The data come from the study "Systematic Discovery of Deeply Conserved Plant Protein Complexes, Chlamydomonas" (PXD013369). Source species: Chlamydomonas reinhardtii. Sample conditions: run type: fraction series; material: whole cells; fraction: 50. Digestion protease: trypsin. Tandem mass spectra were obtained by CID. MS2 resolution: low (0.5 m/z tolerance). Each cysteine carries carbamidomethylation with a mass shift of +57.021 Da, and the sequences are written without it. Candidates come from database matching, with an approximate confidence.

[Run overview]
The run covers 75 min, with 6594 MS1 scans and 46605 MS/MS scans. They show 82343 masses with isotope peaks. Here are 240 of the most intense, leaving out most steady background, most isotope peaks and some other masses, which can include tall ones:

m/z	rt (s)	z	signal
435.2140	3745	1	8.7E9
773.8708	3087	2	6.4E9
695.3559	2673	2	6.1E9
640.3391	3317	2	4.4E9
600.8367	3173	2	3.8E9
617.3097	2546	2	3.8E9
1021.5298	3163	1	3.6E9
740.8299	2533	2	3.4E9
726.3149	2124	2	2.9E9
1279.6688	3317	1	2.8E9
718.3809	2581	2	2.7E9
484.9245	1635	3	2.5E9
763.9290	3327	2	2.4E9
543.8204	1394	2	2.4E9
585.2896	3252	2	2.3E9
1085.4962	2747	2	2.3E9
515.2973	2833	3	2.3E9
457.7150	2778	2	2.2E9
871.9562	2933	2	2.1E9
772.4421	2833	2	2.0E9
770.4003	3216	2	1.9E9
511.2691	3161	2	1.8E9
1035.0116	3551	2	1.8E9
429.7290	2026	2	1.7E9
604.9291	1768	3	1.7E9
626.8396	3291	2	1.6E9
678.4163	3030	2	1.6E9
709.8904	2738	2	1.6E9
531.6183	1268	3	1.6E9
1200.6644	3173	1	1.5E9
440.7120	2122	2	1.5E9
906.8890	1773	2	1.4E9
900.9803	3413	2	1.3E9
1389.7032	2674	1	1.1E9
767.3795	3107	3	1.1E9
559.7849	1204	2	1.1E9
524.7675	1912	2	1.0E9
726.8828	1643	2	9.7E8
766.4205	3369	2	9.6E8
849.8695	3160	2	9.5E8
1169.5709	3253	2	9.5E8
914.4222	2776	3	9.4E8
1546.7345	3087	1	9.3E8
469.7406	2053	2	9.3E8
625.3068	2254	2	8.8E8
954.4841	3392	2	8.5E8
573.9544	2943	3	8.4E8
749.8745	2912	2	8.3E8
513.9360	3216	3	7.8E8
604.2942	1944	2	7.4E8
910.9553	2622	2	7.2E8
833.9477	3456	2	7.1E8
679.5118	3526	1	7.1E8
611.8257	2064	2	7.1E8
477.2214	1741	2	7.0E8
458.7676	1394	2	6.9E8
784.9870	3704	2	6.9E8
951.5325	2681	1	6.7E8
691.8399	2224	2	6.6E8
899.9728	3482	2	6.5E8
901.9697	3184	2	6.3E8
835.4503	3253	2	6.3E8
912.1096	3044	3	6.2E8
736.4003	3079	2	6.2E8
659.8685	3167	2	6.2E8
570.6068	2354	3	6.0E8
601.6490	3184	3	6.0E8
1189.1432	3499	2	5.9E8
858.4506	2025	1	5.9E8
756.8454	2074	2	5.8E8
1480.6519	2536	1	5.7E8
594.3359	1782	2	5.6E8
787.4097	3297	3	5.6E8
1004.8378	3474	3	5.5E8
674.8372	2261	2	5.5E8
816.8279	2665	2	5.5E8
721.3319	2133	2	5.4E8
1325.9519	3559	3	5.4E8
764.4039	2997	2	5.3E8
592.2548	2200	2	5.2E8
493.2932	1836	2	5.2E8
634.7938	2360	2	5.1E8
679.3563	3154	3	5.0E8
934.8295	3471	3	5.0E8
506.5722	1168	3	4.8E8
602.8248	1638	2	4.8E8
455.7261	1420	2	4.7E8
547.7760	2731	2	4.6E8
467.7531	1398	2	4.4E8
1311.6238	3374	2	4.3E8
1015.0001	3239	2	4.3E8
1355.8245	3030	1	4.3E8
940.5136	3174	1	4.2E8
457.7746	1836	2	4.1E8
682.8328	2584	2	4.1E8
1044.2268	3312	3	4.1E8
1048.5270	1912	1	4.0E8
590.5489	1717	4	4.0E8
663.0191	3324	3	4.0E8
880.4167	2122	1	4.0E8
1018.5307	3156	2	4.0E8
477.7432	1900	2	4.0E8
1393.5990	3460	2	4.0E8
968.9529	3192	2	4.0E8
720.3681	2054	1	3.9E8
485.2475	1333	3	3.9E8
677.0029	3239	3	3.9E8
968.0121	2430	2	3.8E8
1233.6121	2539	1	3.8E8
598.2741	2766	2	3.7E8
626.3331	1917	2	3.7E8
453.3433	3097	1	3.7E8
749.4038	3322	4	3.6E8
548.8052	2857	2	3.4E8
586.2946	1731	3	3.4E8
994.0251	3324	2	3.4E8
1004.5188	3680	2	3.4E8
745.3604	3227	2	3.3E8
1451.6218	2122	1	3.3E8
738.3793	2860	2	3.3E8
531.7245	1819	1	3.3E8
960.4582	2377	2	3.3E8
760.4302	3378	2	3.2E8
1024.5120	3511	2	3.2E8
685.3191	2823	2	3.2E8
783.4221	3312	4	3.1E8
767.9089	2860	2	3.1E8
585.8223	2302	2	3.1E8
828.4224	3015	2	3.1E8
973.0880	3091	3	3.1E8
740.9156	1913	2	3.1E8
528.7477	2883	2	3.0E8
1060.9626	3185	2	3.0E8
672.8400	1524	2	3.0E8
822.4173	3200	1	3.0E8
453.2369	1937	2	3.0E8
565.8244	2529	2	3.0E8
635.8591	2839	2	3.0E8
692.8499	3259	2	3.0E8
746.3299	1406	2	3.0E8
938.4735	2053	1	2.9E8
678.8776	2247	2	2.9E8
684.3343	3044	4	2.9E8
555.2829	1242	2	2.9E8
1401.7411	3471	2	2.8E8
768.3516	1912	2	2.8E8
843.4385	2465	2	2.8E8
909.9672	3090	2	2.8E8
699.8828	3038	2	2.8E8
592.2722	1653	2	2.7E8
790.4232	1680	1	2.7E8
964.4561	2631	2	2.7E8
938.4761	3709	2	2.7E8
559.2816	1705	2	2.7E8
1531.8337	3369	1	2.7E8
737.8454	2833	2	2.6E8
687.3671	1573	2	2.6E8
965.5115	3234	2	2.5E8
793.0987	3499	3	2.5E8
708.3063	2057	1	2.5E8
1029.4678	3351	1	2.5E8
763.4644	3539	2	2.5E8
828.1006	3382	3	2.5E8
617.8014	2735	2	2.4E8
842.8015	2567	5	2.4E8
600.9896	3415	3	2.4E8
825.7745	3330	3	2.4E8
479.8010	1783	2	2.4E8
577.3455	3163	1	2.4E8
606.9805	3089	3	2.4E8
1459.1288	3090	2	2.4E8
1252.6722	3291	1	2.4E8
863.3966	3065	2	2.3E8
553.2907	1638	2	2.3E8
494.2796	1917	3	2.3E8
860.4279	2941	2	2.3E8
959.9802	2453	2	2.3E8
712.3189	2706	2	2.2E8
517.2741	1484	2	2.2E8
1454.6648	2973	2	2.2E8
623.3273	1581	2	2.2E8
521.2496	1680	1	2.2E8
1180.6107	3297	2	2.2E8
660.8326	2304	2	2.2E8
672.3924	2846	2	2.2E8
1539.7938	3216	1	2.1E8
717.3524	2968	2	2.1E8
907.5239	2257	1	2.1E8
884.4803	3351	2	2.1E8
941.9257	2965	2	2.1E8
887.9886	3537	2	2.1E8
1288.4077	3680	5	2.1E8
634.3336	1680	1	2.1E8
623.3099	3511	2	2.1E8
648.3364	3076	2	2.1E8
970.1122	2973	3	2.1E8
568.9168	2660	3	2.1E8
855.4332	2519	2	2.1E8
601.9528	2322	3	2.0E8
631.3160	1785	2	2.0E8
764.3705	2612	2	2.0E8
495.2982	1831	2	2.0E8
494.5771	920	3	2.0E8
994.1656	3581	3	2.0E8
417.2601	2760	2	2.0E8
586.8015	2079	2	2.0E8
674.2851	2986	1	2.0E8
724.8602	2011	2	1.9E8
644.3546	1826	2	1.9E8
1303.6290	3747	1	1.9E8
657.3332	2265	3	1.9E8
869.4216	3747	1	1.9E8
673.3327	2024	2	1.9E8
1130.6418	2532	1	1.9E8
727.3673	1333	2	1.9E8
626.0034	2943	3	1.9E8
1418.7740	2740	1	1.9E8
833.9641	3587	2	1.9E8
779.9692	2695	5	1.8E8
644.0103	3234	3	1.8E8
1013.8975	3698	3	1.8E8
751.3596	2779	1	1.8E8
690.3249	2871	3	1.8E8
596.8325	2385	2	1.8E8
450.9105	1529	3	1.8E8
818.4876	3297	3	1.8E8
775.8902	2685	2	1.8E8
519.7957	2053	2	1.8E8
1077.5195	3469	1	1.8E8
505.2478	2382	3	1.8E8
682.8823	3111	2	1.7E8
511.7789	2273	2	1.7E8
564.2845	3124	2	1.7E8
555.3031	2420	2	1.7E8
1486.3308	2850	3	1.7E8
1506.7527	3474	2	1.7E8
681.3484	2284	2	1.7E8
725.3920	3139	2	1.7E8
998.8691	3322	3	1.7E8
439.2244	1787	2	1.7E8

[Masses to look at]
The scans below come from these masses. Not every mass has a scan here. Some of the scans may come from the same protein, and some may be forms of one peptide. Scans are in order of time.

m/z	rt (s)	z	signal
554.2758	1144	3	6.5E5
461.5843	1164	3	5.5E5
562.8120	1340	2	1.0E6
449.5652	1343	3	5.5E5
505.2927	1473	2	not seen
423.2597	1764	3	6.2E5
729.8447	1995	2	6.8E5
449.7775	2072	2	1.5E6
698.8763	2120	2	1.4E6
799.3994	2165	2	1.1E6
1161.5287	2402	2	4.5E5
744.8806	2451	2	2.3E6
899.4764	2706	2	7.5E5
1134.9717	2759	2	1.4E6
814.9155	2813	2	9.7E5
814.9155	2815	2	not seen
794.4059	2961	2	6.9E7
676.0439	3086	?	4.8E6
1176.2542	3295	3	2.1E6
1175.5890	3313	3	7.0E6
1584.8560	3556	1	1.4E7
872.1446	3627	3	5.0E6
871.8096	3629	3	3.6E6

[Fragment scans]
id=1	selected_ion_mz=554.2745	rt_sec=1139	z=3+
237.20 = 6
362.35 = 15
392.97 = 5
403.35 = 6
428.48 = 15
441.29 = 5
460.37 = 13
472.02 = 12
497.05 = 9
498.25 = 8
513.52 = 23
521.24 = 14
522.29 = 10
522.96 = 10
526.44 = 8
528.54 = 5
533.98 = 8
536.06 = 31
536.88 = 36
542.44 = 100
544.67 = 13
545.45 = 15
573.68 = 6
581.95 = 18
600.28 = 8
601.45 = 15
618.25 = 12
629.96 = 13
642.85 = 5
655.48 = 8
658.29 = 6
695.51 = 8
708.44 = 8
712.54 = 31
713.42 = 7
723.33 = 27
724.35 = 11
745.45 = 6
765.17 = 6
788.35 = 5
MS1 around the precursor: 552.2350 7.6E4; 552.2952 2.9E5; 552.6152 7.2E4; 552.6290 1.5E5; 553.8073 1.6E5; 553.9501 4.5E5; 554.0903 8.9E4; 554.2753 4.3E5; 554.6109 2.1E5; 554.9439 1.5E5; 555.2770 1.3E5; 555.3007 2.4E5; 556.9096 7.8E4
Assignments:
- y5, 403.35
- y6, 460.37
- y8, 618.25
- b8^2, 392.97
- b9^2, 428.48
- b10^2, 472.02
- b13^2, 601.45
- b14^2, 629.96
- b15^2, 658.29
- y8-H2O, 600.28
- y10-H2O, 788.35
- y17-H2O^2, 708.44
Ranked matches:
1) RAPGPSAFASTGTGGGGGR: weak

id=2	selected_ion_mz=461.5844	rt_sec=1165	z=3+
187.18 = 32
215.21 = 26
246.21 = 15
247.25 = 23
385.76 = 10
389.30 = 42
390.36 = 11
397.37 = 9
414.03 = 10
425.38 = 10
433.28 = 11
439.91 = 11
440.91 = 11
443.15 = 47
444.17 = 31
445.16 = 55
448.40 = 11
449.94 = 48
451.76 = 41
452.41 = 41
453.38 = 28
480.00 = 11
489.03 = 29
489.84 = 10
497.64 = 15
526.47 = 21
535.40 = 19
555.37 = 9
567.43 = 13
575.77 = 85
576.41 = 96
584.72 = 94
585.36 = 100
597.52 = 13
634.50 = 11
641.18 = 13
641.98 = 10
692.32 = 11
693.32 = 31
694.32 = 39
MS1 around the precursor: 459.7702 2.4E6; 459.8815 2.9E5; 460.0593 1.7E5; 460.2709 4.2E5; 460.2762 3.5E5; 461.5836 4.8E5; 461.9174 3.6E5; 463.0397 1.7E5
Assignments:
- y3, 389.30
- y10^2, 535.40
- y11^2, 584.72
- b2, 215.21
- a2, 187.18
- b10^2 or y9-H2O^2, 497.64
- y3 M+1, 390.36
Ranked matches:
1) TLVGHEANTAITR: strong

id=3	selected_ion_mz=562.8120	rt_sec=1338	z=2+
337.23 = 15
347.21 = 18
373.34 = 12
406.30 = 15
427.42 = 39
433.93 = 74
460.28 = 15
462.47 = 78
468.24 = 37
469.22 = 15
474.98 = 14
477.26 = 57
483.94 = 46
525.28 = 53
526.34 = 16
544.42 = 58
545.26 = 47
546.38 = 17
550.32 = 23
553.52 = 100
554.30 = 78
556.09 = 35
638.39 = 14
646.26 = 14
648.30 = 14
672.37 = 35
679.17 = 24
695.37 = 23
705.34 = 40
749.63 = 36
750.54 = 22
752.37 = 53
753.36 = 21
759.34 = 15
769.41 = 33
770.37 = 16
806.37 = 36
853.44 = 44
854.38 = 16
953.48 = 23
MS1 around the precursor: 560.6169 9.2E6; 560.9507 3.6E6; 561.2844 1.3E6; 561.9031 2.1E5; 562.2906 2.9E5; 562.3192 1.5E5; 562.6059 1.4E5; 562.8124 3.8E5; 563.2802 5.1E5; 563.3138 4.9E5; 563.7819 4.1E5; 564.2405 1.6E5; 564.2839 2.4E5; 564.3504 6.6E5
Assignments:
- y4, 468.24
- y5, 525.28
- y6, 638.39
- y7, 695.37
- y8, 752.37
- y9, 853.44
- y9^2, 427.42
- y10^2, 483.94
- precursor-H2O^2, 553.52
- y5 M+1, 526.34
- y8 M+1, 753.36
- y9 M+1, 854.38
Ranked matches:
1) SALTGGLGGVHR: very strong

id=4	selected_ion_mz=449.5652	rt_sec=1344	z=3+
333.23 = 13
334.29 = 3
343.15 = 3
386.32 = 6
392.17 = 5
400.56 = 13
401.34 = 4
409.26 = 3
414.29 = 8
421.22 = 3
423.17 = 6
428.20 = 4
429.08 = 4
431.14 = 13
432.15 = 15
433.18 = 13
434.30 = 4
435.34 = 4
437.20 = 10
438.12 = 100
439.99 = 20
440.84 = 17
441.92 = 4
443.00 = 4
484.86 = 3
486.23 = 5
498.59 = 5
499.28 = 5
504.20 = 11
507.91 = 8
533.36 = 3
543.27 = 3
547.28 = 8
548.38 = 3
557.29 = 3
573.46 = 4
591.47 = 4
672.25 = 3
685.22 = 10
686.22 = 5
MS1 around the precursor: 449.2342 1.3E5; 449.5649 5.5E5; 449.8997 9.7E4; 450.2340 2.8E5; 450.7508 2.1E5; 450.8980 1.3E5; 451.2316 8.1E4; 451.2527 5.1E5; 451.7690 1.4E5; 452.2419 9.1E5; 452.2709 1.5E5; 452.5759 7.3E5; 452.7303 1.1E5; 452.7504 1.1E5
Assignments:
- y3, 333.23
- y5, 547.28
- y8^2, 438.12
- b2, 343.15
- b5, 672.25
- b6^2, 400.56
- b8^2, 507.91
- y5 M+1, 548.38
Ranked matches:
1) WREEAQTLASR: very strong

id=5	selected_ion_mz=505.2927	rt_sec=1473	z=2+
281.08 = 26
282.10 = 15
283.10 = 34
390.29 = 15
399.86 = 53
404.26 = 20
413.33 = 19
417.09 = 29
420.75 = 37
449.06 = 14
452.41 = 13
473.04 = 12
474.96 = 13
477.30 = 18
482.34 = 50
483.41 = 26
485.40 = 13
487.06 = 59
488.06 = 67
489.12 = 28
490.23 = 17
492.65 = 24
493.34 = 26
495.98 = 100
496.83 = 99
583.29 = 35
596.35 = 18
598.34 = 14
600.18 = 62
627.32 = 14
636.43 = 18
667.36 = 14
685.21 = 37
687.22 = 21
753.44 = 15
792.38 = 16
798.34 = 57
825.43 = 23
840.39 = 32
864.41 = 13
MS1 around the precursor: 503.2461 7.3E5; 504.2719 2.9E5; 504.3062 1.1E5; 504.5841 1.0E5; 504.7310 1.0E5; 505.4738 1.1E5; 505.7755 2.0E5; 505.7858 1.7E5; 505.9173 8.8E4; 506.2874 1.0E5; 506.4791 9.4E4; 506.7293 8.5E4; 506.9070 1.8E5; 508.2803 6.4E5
Assignments:
- y4, 482.34
- y5, 596.35
- y6, 667.36
- y8, 825.43
- y8^2, 413.33
- precursor-H2O^2, 495.98
Ranked matches:
1) ALSAANPPLR: strong

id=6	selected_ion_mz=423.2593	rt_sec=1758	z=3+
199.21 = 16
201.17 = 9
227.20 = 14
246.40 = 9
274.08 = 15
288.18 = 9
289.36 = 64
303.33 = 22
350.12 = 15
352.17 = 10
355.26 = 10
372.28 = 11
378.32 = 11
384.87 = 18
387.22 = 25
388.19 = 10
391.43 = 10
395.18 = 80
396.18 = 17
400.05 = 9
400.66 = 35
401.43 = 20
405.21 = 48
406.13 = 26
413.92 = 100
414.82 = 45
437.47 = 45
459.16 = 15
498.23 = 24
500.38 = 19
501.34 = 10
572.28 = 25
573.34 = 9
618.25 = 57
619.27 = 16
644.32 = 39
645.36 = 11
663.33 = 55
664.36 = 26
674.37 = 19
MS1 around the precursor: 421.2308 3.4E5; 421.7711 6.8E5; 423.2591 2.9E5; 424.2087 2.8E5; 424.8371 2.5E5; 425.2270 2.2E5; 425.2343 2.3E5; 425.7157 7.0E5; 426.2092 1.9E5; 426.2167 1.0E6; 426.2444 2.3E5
Assignments:
- y2, 288.18
- y3, 387.22
- y4, 500.38
- y5, 663.33
- y7^2, 437.47
- b3, 395.18
- b5^2, 303.33
- b6^2, 384.87
- b3 M+1, 396.18
- y5 M+1, 664.36
Ranked matches:
1) RTHPLYLVLR: very strong

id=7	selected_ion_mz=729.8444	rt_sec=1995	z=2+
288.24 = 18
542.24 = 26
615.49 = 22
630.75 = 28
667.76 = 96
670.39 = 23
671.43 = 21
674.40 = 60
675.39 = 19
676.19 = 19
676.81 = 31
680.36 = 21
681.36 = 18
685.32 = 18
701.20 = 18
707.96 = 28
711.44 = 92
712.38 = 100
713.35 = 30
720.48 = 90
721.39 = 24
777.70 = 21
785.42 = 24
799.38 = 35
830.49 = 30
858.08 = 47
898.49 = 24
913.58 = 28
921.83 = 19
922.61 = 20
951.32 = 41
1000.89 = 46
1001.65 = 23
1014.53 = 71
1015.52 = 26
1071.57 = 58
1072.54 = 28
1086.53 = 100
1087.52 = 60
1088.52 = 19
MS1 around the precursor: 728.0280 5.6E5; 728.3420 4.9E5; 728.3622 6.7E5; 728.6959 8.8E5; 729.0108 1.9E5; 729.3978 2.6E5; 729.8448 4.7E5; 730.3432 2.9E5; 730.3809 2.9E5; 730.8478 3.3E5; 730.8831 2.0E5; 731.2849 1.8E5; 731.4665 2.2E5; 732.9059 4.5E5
Assignments:
- y2, 288.24
- y6, 674.40
- y8, 830.49
- y10, 1014.53
- y11, 1071.57
- y13^2, 615.49
- b7, 542.24
- b10, 785.42
- y6 M+1, 675.39
- y10 M+1, 1015.52
- y11 M+1, 1072.54
Ranked matches:
1) GGDSAGPSGVGDVDLR: very strong

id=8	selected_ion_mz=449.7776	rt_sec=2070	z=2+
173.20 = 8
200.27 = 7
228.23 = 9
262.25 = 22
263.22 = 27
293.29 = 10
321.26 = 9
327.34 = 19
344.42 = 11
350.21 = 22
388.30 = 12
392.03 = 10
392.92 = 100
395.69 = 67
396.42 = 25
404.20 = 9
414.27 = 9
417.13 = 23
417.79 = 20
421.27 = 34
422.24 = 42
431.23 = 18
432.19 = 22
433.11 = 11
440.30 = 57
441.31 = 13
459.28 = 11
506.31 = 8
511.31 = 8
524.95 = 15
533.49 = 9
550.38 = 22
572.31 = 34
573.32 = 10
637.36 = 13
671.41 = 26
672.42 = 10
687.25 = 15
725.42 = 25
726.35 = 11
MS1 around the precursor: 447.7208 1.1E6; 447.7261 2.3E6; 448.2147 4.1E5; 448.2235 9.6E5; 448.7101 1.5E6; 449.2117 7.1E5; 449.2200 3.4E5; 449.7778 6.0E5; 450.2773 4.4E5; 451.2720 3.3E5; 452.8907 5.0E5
Assignments:
- y4, 388.30
- y5, 459.28
- y6, 572.31
- y7, 671.41
- y8^2, 392.92
- b2, 228.23
- b3, 327.34
- b4, 440.30
- b5, 511.31
- b4-H2O, 422.24
- b6-H2O, 550.38
- a2, 200.27
- b4 M+1, 441.31
- y6 M+1, 573.32
- y7 M+1, 672.42
Ranked matches:
1) NLVLAGVGR: very strong

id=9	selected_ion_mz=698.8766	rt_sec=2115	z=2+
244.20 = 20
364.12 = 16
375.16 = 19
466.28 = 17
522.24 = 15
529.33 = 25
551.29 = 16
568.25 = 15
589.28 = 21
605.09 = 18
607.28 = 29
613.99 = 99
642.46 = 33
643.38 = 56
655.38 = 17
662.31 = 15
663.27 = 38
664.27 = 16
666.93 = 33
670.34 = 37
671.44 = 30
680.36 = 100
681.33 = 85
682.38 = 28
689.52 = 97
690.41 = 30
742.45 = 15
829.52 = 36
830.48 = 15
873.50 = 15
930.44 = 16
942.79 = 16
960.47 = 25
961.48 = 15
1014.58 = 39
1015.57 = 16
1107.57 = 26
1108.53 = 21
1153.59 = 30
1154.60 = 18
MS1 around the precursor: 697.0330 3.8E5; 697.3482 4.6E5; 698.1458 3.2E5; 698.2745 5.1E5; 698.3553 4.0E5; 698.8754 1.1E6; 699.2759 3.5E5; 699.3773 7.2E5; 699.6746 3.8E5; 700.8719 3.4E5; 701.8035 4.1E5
Assignments:
- y2, 244.20
- y6, 643.38
- y7, 742.45
- y8, 829.52
- y10, 1014.58
- y12^2, 613.99
- y13^2, 642.46
- b6, 568.25
- b7, 655.38
- b12, 1153.59
- b6-NH3, 551.29
- precursor-H2O^2, 689.52
- y8 M+1, 830.48
- y10 M+1, 1015.57
- b12 M+1, 1154.60
Ranked matches:
1) LGPDGQSVSVNVPK: very strong

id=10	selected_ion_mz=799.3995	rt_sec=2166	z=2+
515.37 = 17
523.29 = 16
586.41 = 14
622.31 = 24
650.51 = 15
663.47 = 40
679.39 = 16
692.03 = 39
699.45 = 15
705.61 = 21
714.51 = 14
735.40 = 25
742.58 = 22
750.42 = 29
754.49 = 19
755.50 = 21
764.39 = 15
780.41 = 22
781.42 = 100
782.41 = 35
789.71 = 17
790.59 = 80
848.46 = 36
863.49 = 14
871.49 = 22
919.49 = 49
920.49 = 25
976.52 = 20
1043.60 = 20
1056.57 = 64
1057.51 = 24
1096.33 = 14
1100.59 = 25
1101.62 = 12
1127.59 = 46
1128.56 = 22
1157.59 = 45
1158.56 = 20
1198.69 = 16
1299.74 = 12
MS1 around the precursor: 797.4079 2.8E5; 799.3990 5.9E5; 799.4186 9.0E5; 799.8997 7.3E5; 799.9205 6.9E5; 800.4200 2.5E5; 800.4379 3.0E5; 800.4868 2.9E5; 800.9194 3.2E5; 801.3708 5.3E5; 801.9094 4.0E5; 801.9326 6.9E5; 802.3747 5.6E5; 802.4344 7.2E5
Assignments:
- y4, 515.37
- y5, 586.41
- y6, 699.45
- y8, 871.49
- y10, 1043.60
- y11, 1100.59
- y12, 1157.59
- y14^2, 663.47
- y15^2, 692.03
- y16^2, 742.58
- precursor-H2O^2, 790.59
- y11 M+1, 1101.62
- y12 M+1, 1158.56
Ranked matches:
1) GGTGPAGGGDGDLALQVR: very strong

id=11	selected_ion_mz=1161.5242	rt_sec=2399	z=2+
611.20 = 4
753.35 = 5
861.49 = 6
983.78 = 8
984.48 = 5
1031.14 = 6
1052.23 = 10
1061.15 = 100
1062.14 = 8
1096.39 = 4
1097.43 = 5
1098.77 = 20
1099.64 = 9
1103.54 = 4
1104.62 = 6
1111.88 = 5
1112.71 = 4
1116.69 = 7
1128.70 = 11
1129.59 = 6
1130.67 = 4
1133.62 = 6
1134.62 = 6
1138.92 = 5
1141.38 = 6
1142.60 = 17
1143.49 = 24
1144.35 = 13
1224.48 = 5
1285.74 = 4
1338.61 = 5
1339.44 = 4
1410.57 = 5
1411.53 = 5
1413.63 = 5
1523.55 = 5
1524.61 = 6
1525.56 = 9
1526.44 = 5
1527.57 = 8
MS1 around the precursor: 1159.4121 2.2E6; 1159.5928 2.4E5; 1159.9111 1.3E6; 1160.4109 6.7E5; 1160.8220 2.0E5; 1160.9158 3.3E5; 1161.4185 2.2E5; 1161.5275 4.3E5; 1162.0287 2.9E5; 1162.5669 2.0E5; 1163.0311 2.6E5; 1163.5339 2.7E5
Assignments:
- y7, 753.35
- y10, 1141.38
- y12, 1285.74
- y16, 1527.57
- y25^2, 1061.15
- y26^2, 1104.62
- y13-H2O, 1338.61
- y25-H2O^2, 1052.23
- y13-H2O M+1, 1339.44
Ranked matches:
1) NSPGPGGGGGGGGGAGSFLQSSYGSPR: strong

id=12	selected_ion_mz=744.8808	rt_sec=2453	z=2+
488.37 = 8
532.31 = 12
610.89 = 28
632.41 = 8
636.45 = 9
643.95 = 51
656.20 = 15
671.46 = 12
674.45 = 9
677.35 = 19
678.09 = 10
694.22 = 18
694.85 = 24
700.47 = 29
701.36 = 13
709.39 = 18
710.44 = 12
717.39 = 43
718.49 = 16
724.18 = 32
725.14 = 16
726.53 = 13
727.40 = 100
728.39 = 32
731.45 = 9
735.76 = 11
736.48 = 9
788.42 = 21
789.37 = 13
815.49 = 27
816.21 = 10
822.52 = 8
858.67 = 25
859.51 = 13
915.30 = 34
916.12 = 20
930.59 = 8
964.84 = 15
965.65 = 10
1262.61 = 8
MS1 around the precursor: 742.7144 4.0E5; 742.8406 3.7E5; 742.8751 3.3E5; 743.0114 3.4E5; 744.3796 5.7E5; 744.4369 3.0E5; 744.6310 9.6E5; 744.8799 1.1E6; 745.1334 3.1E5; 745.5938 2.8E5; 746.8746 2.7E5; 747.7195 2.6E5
Assignments:
- y4, 488.37
- y11, 1262.61
- y6-NH3, 671.46
- precursor-H2O^2, 735.76
Ranked matches:
1) LLDTDQDTVELAR: weak

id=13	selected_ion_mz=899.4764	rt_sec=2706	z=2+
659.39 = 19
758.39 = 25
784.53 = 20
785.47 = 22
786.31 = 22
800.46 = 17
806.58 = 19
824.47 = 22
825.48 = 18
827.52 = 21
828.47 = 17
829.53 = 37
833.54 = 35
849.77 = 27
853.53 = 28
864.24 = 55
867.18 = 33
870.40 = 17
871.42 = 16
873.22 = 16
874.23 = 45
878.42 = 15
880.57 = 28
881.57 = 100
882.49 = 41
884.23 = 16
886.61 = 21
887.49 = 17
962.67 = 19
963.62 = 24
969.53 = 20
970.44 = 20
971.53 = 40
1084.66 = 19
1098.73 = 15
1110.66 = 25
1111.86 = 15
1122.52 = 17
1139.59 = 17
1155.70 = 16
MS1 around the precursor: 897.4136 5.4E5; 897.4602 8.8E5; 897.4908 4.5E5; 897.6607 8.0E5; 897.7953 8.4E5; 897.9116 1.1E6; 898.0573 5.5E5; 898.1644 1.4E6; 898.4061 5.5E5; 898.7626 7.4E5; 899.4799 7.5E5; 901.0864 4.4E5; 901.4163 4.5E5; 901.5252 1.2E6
Assignments:
- y6, 659.39
- y7, 758.39
- y8, 829.53
- y10, 971.53
- y11, 1084.66
- y12, 1155.70
- y16^2, 806.58
- b8, 827.52
- b10, 969.53
- b12, 1139.59
- b9-H2O, 880.57
Ranked matches:
1) VSQEQAALAAAVQQANAK: strong

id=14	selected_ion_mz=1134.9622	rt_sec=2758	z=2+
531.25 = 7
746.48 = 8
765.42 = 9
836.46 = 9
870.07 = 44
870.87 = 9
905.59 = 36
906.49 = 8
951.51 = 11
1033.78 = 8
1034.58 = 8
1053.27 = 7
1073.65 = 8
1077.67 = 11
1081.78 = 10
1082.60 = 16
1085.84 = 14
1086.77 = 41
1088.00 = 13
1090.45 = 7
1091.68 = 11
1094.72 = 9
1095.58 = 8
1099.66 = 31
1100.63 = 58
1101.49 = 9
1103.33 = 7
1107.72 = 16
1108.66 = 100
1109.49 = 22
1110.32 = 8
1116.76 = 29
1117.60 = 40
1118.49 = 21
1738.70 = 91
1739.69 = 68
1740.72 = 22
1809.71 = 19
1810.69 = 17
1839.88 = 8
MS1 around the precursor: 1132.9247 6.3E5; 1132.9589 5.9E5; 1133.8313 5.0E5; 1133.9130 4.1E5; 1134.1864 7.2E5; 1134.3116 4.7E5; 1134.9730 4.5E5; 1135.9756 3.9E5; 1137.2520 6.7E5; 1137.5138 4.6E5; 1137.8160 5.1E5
Assignments:
- y6, 765.42
- y7, 836.46
- y8, 951.51
- y9, 1082.60
- y15, 1738.70
- y15^2, 870.07
- y16, 1809.71
- y16^2, 905.59
- y20^2, 1099.66
- b6, 531.25
- y20-H2O^2, 1090.45
- y15 M+1, 1739.69
- y16 M+1, 1810.69
Ranked matches:
1) AMSGIAPGEEDEMDAGEQFER: strong

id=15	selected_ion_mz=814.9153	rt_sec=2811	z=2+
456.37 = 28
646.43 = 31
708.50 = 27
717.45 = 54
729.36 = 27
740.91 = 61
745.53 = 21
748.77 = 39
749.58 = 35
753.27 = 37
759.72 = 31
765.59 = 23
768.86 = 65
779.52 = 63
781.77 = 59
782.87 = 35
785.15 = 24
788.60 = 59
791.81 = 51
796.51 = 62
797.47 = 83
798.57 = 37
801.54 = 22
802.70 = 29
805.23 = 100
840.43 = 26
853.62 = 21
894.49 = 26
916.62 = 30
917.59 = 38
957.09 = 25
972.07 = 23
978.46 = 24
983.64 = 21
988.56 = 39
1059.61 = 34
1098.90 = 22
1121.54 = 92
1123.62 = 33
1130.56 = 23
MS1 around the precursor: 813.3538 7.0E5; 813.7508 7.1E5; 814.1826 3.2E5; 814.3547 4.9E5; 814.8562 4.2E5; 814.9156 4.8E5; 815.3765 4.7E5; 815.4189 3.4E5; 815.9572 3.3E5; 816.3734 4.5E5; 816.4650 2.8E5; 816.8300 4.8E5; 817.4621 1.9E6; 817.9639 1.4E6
Assignments:
- y6, 646.43
- y7, 717.45
- y9, 917.59
- y10, 988.56
- y11, 1059.61
- y12, 1130.56
- b11, 983.64
- b10-H2O, 894.49
Ranked matches:
1) IDAQAAAATVAAAEAER: strong

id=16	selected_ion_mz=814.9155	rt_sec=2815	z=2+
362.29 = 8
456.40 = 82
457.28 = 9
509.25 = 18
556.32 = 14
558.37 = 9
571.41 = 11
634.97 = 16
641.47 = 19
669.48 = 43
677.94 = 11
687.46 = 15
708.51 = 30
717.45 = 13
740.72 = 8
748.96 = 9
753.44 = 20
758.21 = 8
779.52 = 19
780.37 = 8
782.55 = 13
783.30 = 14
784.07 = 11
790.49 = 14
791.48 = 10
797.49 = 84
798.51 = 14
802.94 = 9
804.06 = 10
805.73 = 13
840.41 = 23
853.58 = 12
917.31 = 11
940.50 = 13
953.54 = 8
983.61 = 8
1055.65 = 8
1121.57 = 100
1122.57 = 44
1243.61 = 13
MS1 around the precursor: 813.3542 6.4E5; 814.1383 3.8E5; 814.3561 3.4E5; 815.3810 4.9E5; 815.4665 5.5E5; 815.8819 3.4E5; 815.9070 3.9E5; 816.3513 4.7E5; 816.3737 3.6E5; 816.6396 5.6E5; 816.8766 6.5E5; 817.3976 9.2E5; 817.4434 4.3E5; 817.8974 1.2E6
Same precursor as scan 15 and at about the same time. Recurring here: scan 15's b11, y7 and y9.
Assignments:
- y7, 717.45
- y9, 917.31
- y16^2, 758.21
- b7, 641.47
- b11, 983.61
- precursor-H2O^2, 805.73
Ranked matches:
1) IDAQAAAATVAAAEAER: strong

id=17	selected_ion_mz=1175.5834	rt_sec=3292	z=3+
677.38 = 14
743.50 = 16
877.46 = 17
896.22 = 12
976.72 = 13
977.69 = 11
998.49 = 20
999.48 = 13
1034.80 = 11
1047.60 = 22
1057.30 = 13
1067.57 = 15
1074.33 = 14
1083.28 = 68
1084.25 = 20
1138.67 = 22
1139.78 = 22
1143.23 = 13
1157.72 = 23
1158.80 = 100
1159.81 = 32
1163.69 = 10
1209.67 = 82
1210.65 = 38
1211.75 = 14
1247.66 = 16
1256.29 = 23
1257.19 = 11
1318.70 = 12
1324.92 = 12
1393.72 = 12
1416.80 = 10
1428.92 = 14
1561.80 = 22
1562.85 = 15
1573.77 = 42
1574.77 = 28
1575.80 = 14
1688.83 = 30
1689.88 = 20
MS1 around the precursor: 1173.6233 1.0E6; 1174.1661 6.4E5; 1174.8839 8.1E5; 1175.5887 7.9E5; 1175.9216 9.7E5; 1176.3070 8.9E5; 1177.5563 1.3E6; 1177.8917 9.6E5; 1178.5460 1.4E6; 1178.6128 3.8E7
Assignments:
- y6, 677.38
- y8, 877.46
- y10, 1047.60
- y12, 1247.66
- y13, 1318.70
- y16, 1573.77
- y17, 1688.83
- y23^2, 1158.80
- b11, 1067.57
- b12, 1138.67
- b13, 1209.67
- b20^2, 976.72
- b28^2, 1324.92
- y26-H2O^2, 1256.29
- b13 M+1, 1210.65
- y16 M+1, 1574.77
- y17 M+1, 1689.88
Ranked matches:
1) VGLRDDTPAAAAAPGNFLVDPSAAAEGLTVAEACAR: strong

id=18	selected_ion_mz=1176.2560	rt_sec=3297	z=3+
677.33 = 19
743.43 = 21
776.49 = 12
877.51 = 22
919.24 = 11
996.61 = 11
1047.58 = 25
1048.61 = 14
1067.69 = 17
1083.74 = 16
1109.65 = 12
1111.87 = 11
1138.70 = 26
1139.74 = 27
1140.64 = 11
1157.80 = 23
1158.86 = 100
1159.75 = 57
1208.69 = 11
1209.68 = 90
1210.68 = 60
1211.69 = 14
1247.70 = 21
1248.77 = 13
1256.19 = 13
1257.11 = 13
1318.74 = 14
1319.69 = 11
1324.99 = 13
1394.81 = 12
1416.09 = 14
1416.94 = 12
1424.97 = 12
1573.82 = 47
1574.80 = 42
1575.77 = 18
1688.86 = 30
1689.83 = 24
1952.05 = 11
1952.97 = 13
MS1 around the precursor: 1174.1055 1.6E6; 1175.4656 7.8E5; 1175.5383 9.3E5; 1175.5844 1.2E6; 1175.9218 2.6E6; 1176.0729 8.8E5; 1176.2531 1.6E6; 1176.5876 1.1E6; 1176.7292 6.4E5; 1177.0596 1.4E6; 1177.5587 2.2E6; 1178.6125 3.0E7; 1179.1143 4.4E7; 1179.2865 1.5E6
Assignments:
- y6, 677.33
- y7, 776.49
- y8, 877.51
- y10, 1047.58
- y12, 1247.70
- y13, 1318.74
- y16, 1573.82
- y17, 1688.86
- y23^2, 1158.86
- b10, 996.61
- b11, 1067.69
- b12, 1138.70
- b13, 1209.68
- b19^2, 919.24
- b20, 1952.05
- b24^2, 1139.74
- b28^2, 1324.99
- b30^2, 1424.97
- y26-H2O^2, 1256.19
- y10 M+1, 1048.61
- b13 M+1, 1210.68
- y12 M+1, 1248.77
- y13 M+1, 1319.69
- y16 M+1, 1574.80
- y17 M+1, 1689.83
- b20 M+1, 1952.97
Ranked matches:
1) VGLRDDTPAAAAAPGNFLVDPSAAAEGLTVAEACAR with an M+2 precursor: strong

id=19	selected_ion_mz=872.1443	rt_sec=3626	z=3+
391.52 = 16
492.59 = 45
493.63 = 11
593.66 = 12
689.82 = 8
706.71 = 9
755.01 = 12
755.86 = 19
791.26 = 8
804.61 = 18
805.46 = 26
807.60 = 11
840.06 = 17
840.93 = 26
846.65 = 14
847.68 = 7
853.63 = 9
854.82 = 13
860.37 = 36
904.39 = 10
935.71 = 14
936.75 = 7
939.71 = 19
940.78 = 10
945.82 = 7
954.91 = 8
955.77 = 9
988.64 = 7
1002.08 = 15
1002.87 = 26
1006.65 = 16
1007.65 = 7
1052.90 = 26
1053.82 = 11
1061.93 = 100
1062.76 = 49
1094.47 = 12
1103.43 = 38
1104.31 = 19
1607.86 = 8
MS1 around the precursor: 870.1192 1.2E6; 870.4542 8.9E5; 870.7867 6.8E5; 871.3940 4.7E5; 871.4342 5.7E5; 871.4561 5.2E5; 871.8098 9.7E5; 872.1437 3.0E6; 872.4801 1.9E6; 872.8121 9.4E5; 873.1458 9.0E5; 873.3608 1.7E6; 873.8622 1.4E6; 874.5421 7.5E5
Assignments:
- y3, 391.52
- y4, 492.59
- y5, 593.66
- y6, 706.71
- y9, 935.71
- y10, 1006.65
- b15^2, 755.01
- b16, 1607.86
- b16^2, 804.61
- b17^2, 840.06
- b19^2, 904.39
- b20^2, 954.91
- b22^2, 1061.93
- y8-H2O, 846.65
- y10-H2O, 988.64
- b20-H2O^2, 945.82
- b22-H2O^2, 1052.90
- b23-H2O^2, 1103.43
- y4 M+1, 493.63
- y9 M+1, 936.75
- y10 M+1, 1007.65
Ranked matches:
1) VGALLMVDMAHISGLVAAGTLTTPFK with an M+1 precursor: strong

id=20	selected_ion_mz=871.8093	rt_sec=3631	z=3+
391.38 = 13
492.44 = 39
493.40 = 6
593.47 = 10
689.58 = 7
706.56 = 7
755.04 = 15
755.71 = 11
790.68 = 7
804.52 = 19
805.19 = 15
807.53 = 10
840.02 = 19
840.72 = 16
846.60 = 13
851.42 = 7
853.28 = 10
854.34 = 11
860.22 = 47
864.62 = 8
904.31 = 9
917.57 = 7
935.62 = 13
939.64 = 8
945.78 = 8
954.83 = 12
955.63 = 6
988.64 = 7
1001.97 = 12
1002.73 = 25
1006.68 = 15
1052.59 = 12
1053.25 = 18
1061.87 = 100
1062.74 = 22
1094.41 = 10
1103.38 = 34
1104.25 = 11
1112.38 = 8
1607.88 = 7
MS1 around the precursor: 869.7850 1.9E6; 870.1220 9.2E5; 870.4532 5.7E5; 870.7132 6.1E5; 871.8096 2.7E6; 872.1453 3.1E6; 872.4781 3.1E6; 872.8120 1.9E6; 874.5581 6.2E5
Assignments:
- y3, 391.38
- y4, 492.44
- y5, 593.47
- y6, 706.56
- y7, 807.53
- y8, 864.62
- y9, 935.62
- y10, 1006.68
- b15^2, 755.04
- b16, 1607.88
- b16^2, 804.52
- b17^2, 840.02
- b19^2, 904.31
- b20^2, 954.83
- b22^2, 1061.87
- b23^2, 1112.38
- y8-H2O, 846.60
- y9-H2O, 917.57
- y10-H2O, 988.64
- b20-H2O^2, 945.78
- b23-H2O^2, 1103.38
- y4 M+1, 493.40
Ranked matches:
1) VGALLMVDMAHISGLVAAGTLTTPFK: strong

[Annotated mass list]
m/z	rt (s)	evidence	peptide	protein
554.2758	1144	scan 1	RAPGPSAFASTGTGGGGGR (uncertain)	Uncharacterized protein (A0A2K3CN04), if the peptide is right
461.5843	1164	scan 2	TLVGHEANTAITR	DUS-like FMN-binding domain-containing protein (A0A2K3D165)
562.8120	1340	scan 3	SALTGGLGGVHR	THIF-type NAD/FAD binding fold domain-containing protein (A0A2K3DFH6)
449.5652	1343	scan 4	WREEAQTLASR	Uncharacterized protein (A0A2K3DRE9)
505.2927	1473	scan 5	ALSAANPPLR	THIF-type NAD/FAD binding fold domain-containing protein (A0A2K3DFH6)
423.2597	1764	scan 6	RTHPLYLVLR	THIF-type NAD/FAD binding fold domain-containing protein (A0A2K3DFH6)
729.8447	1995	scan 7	GGDSAGPSGVGDVDLR	KLP1
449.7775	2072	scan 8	NLVLAGVGR	THIF-type NAD/FAD binding fold domain-containing protein (A0A2K3DFH6)
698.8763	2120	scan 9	LGPDGQSVSVNVPK	KLP1
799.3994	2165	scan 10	GGTGPAGGGDGDLALQVR	Uncharacterized protein (A0A2K3DRE9)
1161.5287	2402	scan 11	NSPGPGGGGGGGGGAGSFLQSSYGSPR	Uncharacterized protein (A0A2K3CN04)
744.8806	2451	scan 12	LLDTDQDTVELAR (uncertain)	DUS-like FMN-binding domain-containing protein (A0A2K3D165), if the peptide is right
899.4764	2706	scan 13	VSQEQAALAAAVQQANAK	Uncharacterized protein (A0A2K3DRE9)
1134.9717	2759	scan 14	AMSGIAPGEEDEMDAGEQFER	KLP1
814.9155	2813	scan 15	IDAQAAAATVAAAEAER	Uncharacterized protein (A0A2K3DRE9)
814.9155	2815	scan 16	IDAQAAAATVAAAEAER	Uncharacterized protein (A0A2K3DRE9)
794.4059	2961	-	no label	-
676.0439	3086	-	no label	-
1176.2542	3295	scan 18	VGLRDDTPAAAAAPGNFLVDPSAAAEGLTVAEACAR with an M+2 precursor	THIF-type NAD/FAD binding fold domain-containing protein (A0A2K3DFH6)
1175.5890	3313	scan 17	VGLRDDTPAAAAAPGNFLVDPSAAAEGLTVAEACAR	THIF-type NAD/FAD binding fold domain-containing protein (A0A2K3DFH6)
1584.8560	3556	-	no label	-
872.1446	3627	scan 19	VGALLMVDMAHISGLVAAGTLTTPFK with an M+1 precursor	Serine hydroxymethyltransferase (A0A2K3DQH9)
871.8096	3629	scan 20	VGALLMVDMAHISGLVAAGTLTTPFK	Serine hydroxymethyltransferase (A0A2K3DQH9)

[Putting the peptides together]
- Scans 3, 5, 6, 8, 17 and 18: 5 peptides of THIF-type NAD/FAD binding fold domain-containing protein (CHLRE_09g408550v5, A0A2K3DFH6). These scans cover residues 51-95, 227-248 and 362-371 of its 391 residues.
- Scans 4, 10, 13, 15 and 16: 4 peptides of Uncharacterized protein (CHLRE_06g307250v5, A0A2K3DRE9). These scans cover residues 428-445, 664-681, 1049-1065 and 1077-1087 of its 1285 residues.
- Scans 7, 9 and 14: 3 peptides of Kinesin-like protein KLP1 (KLP1, P46870). These scans cover residues 24-37, 454-469 and 695-715 of its 776 residues.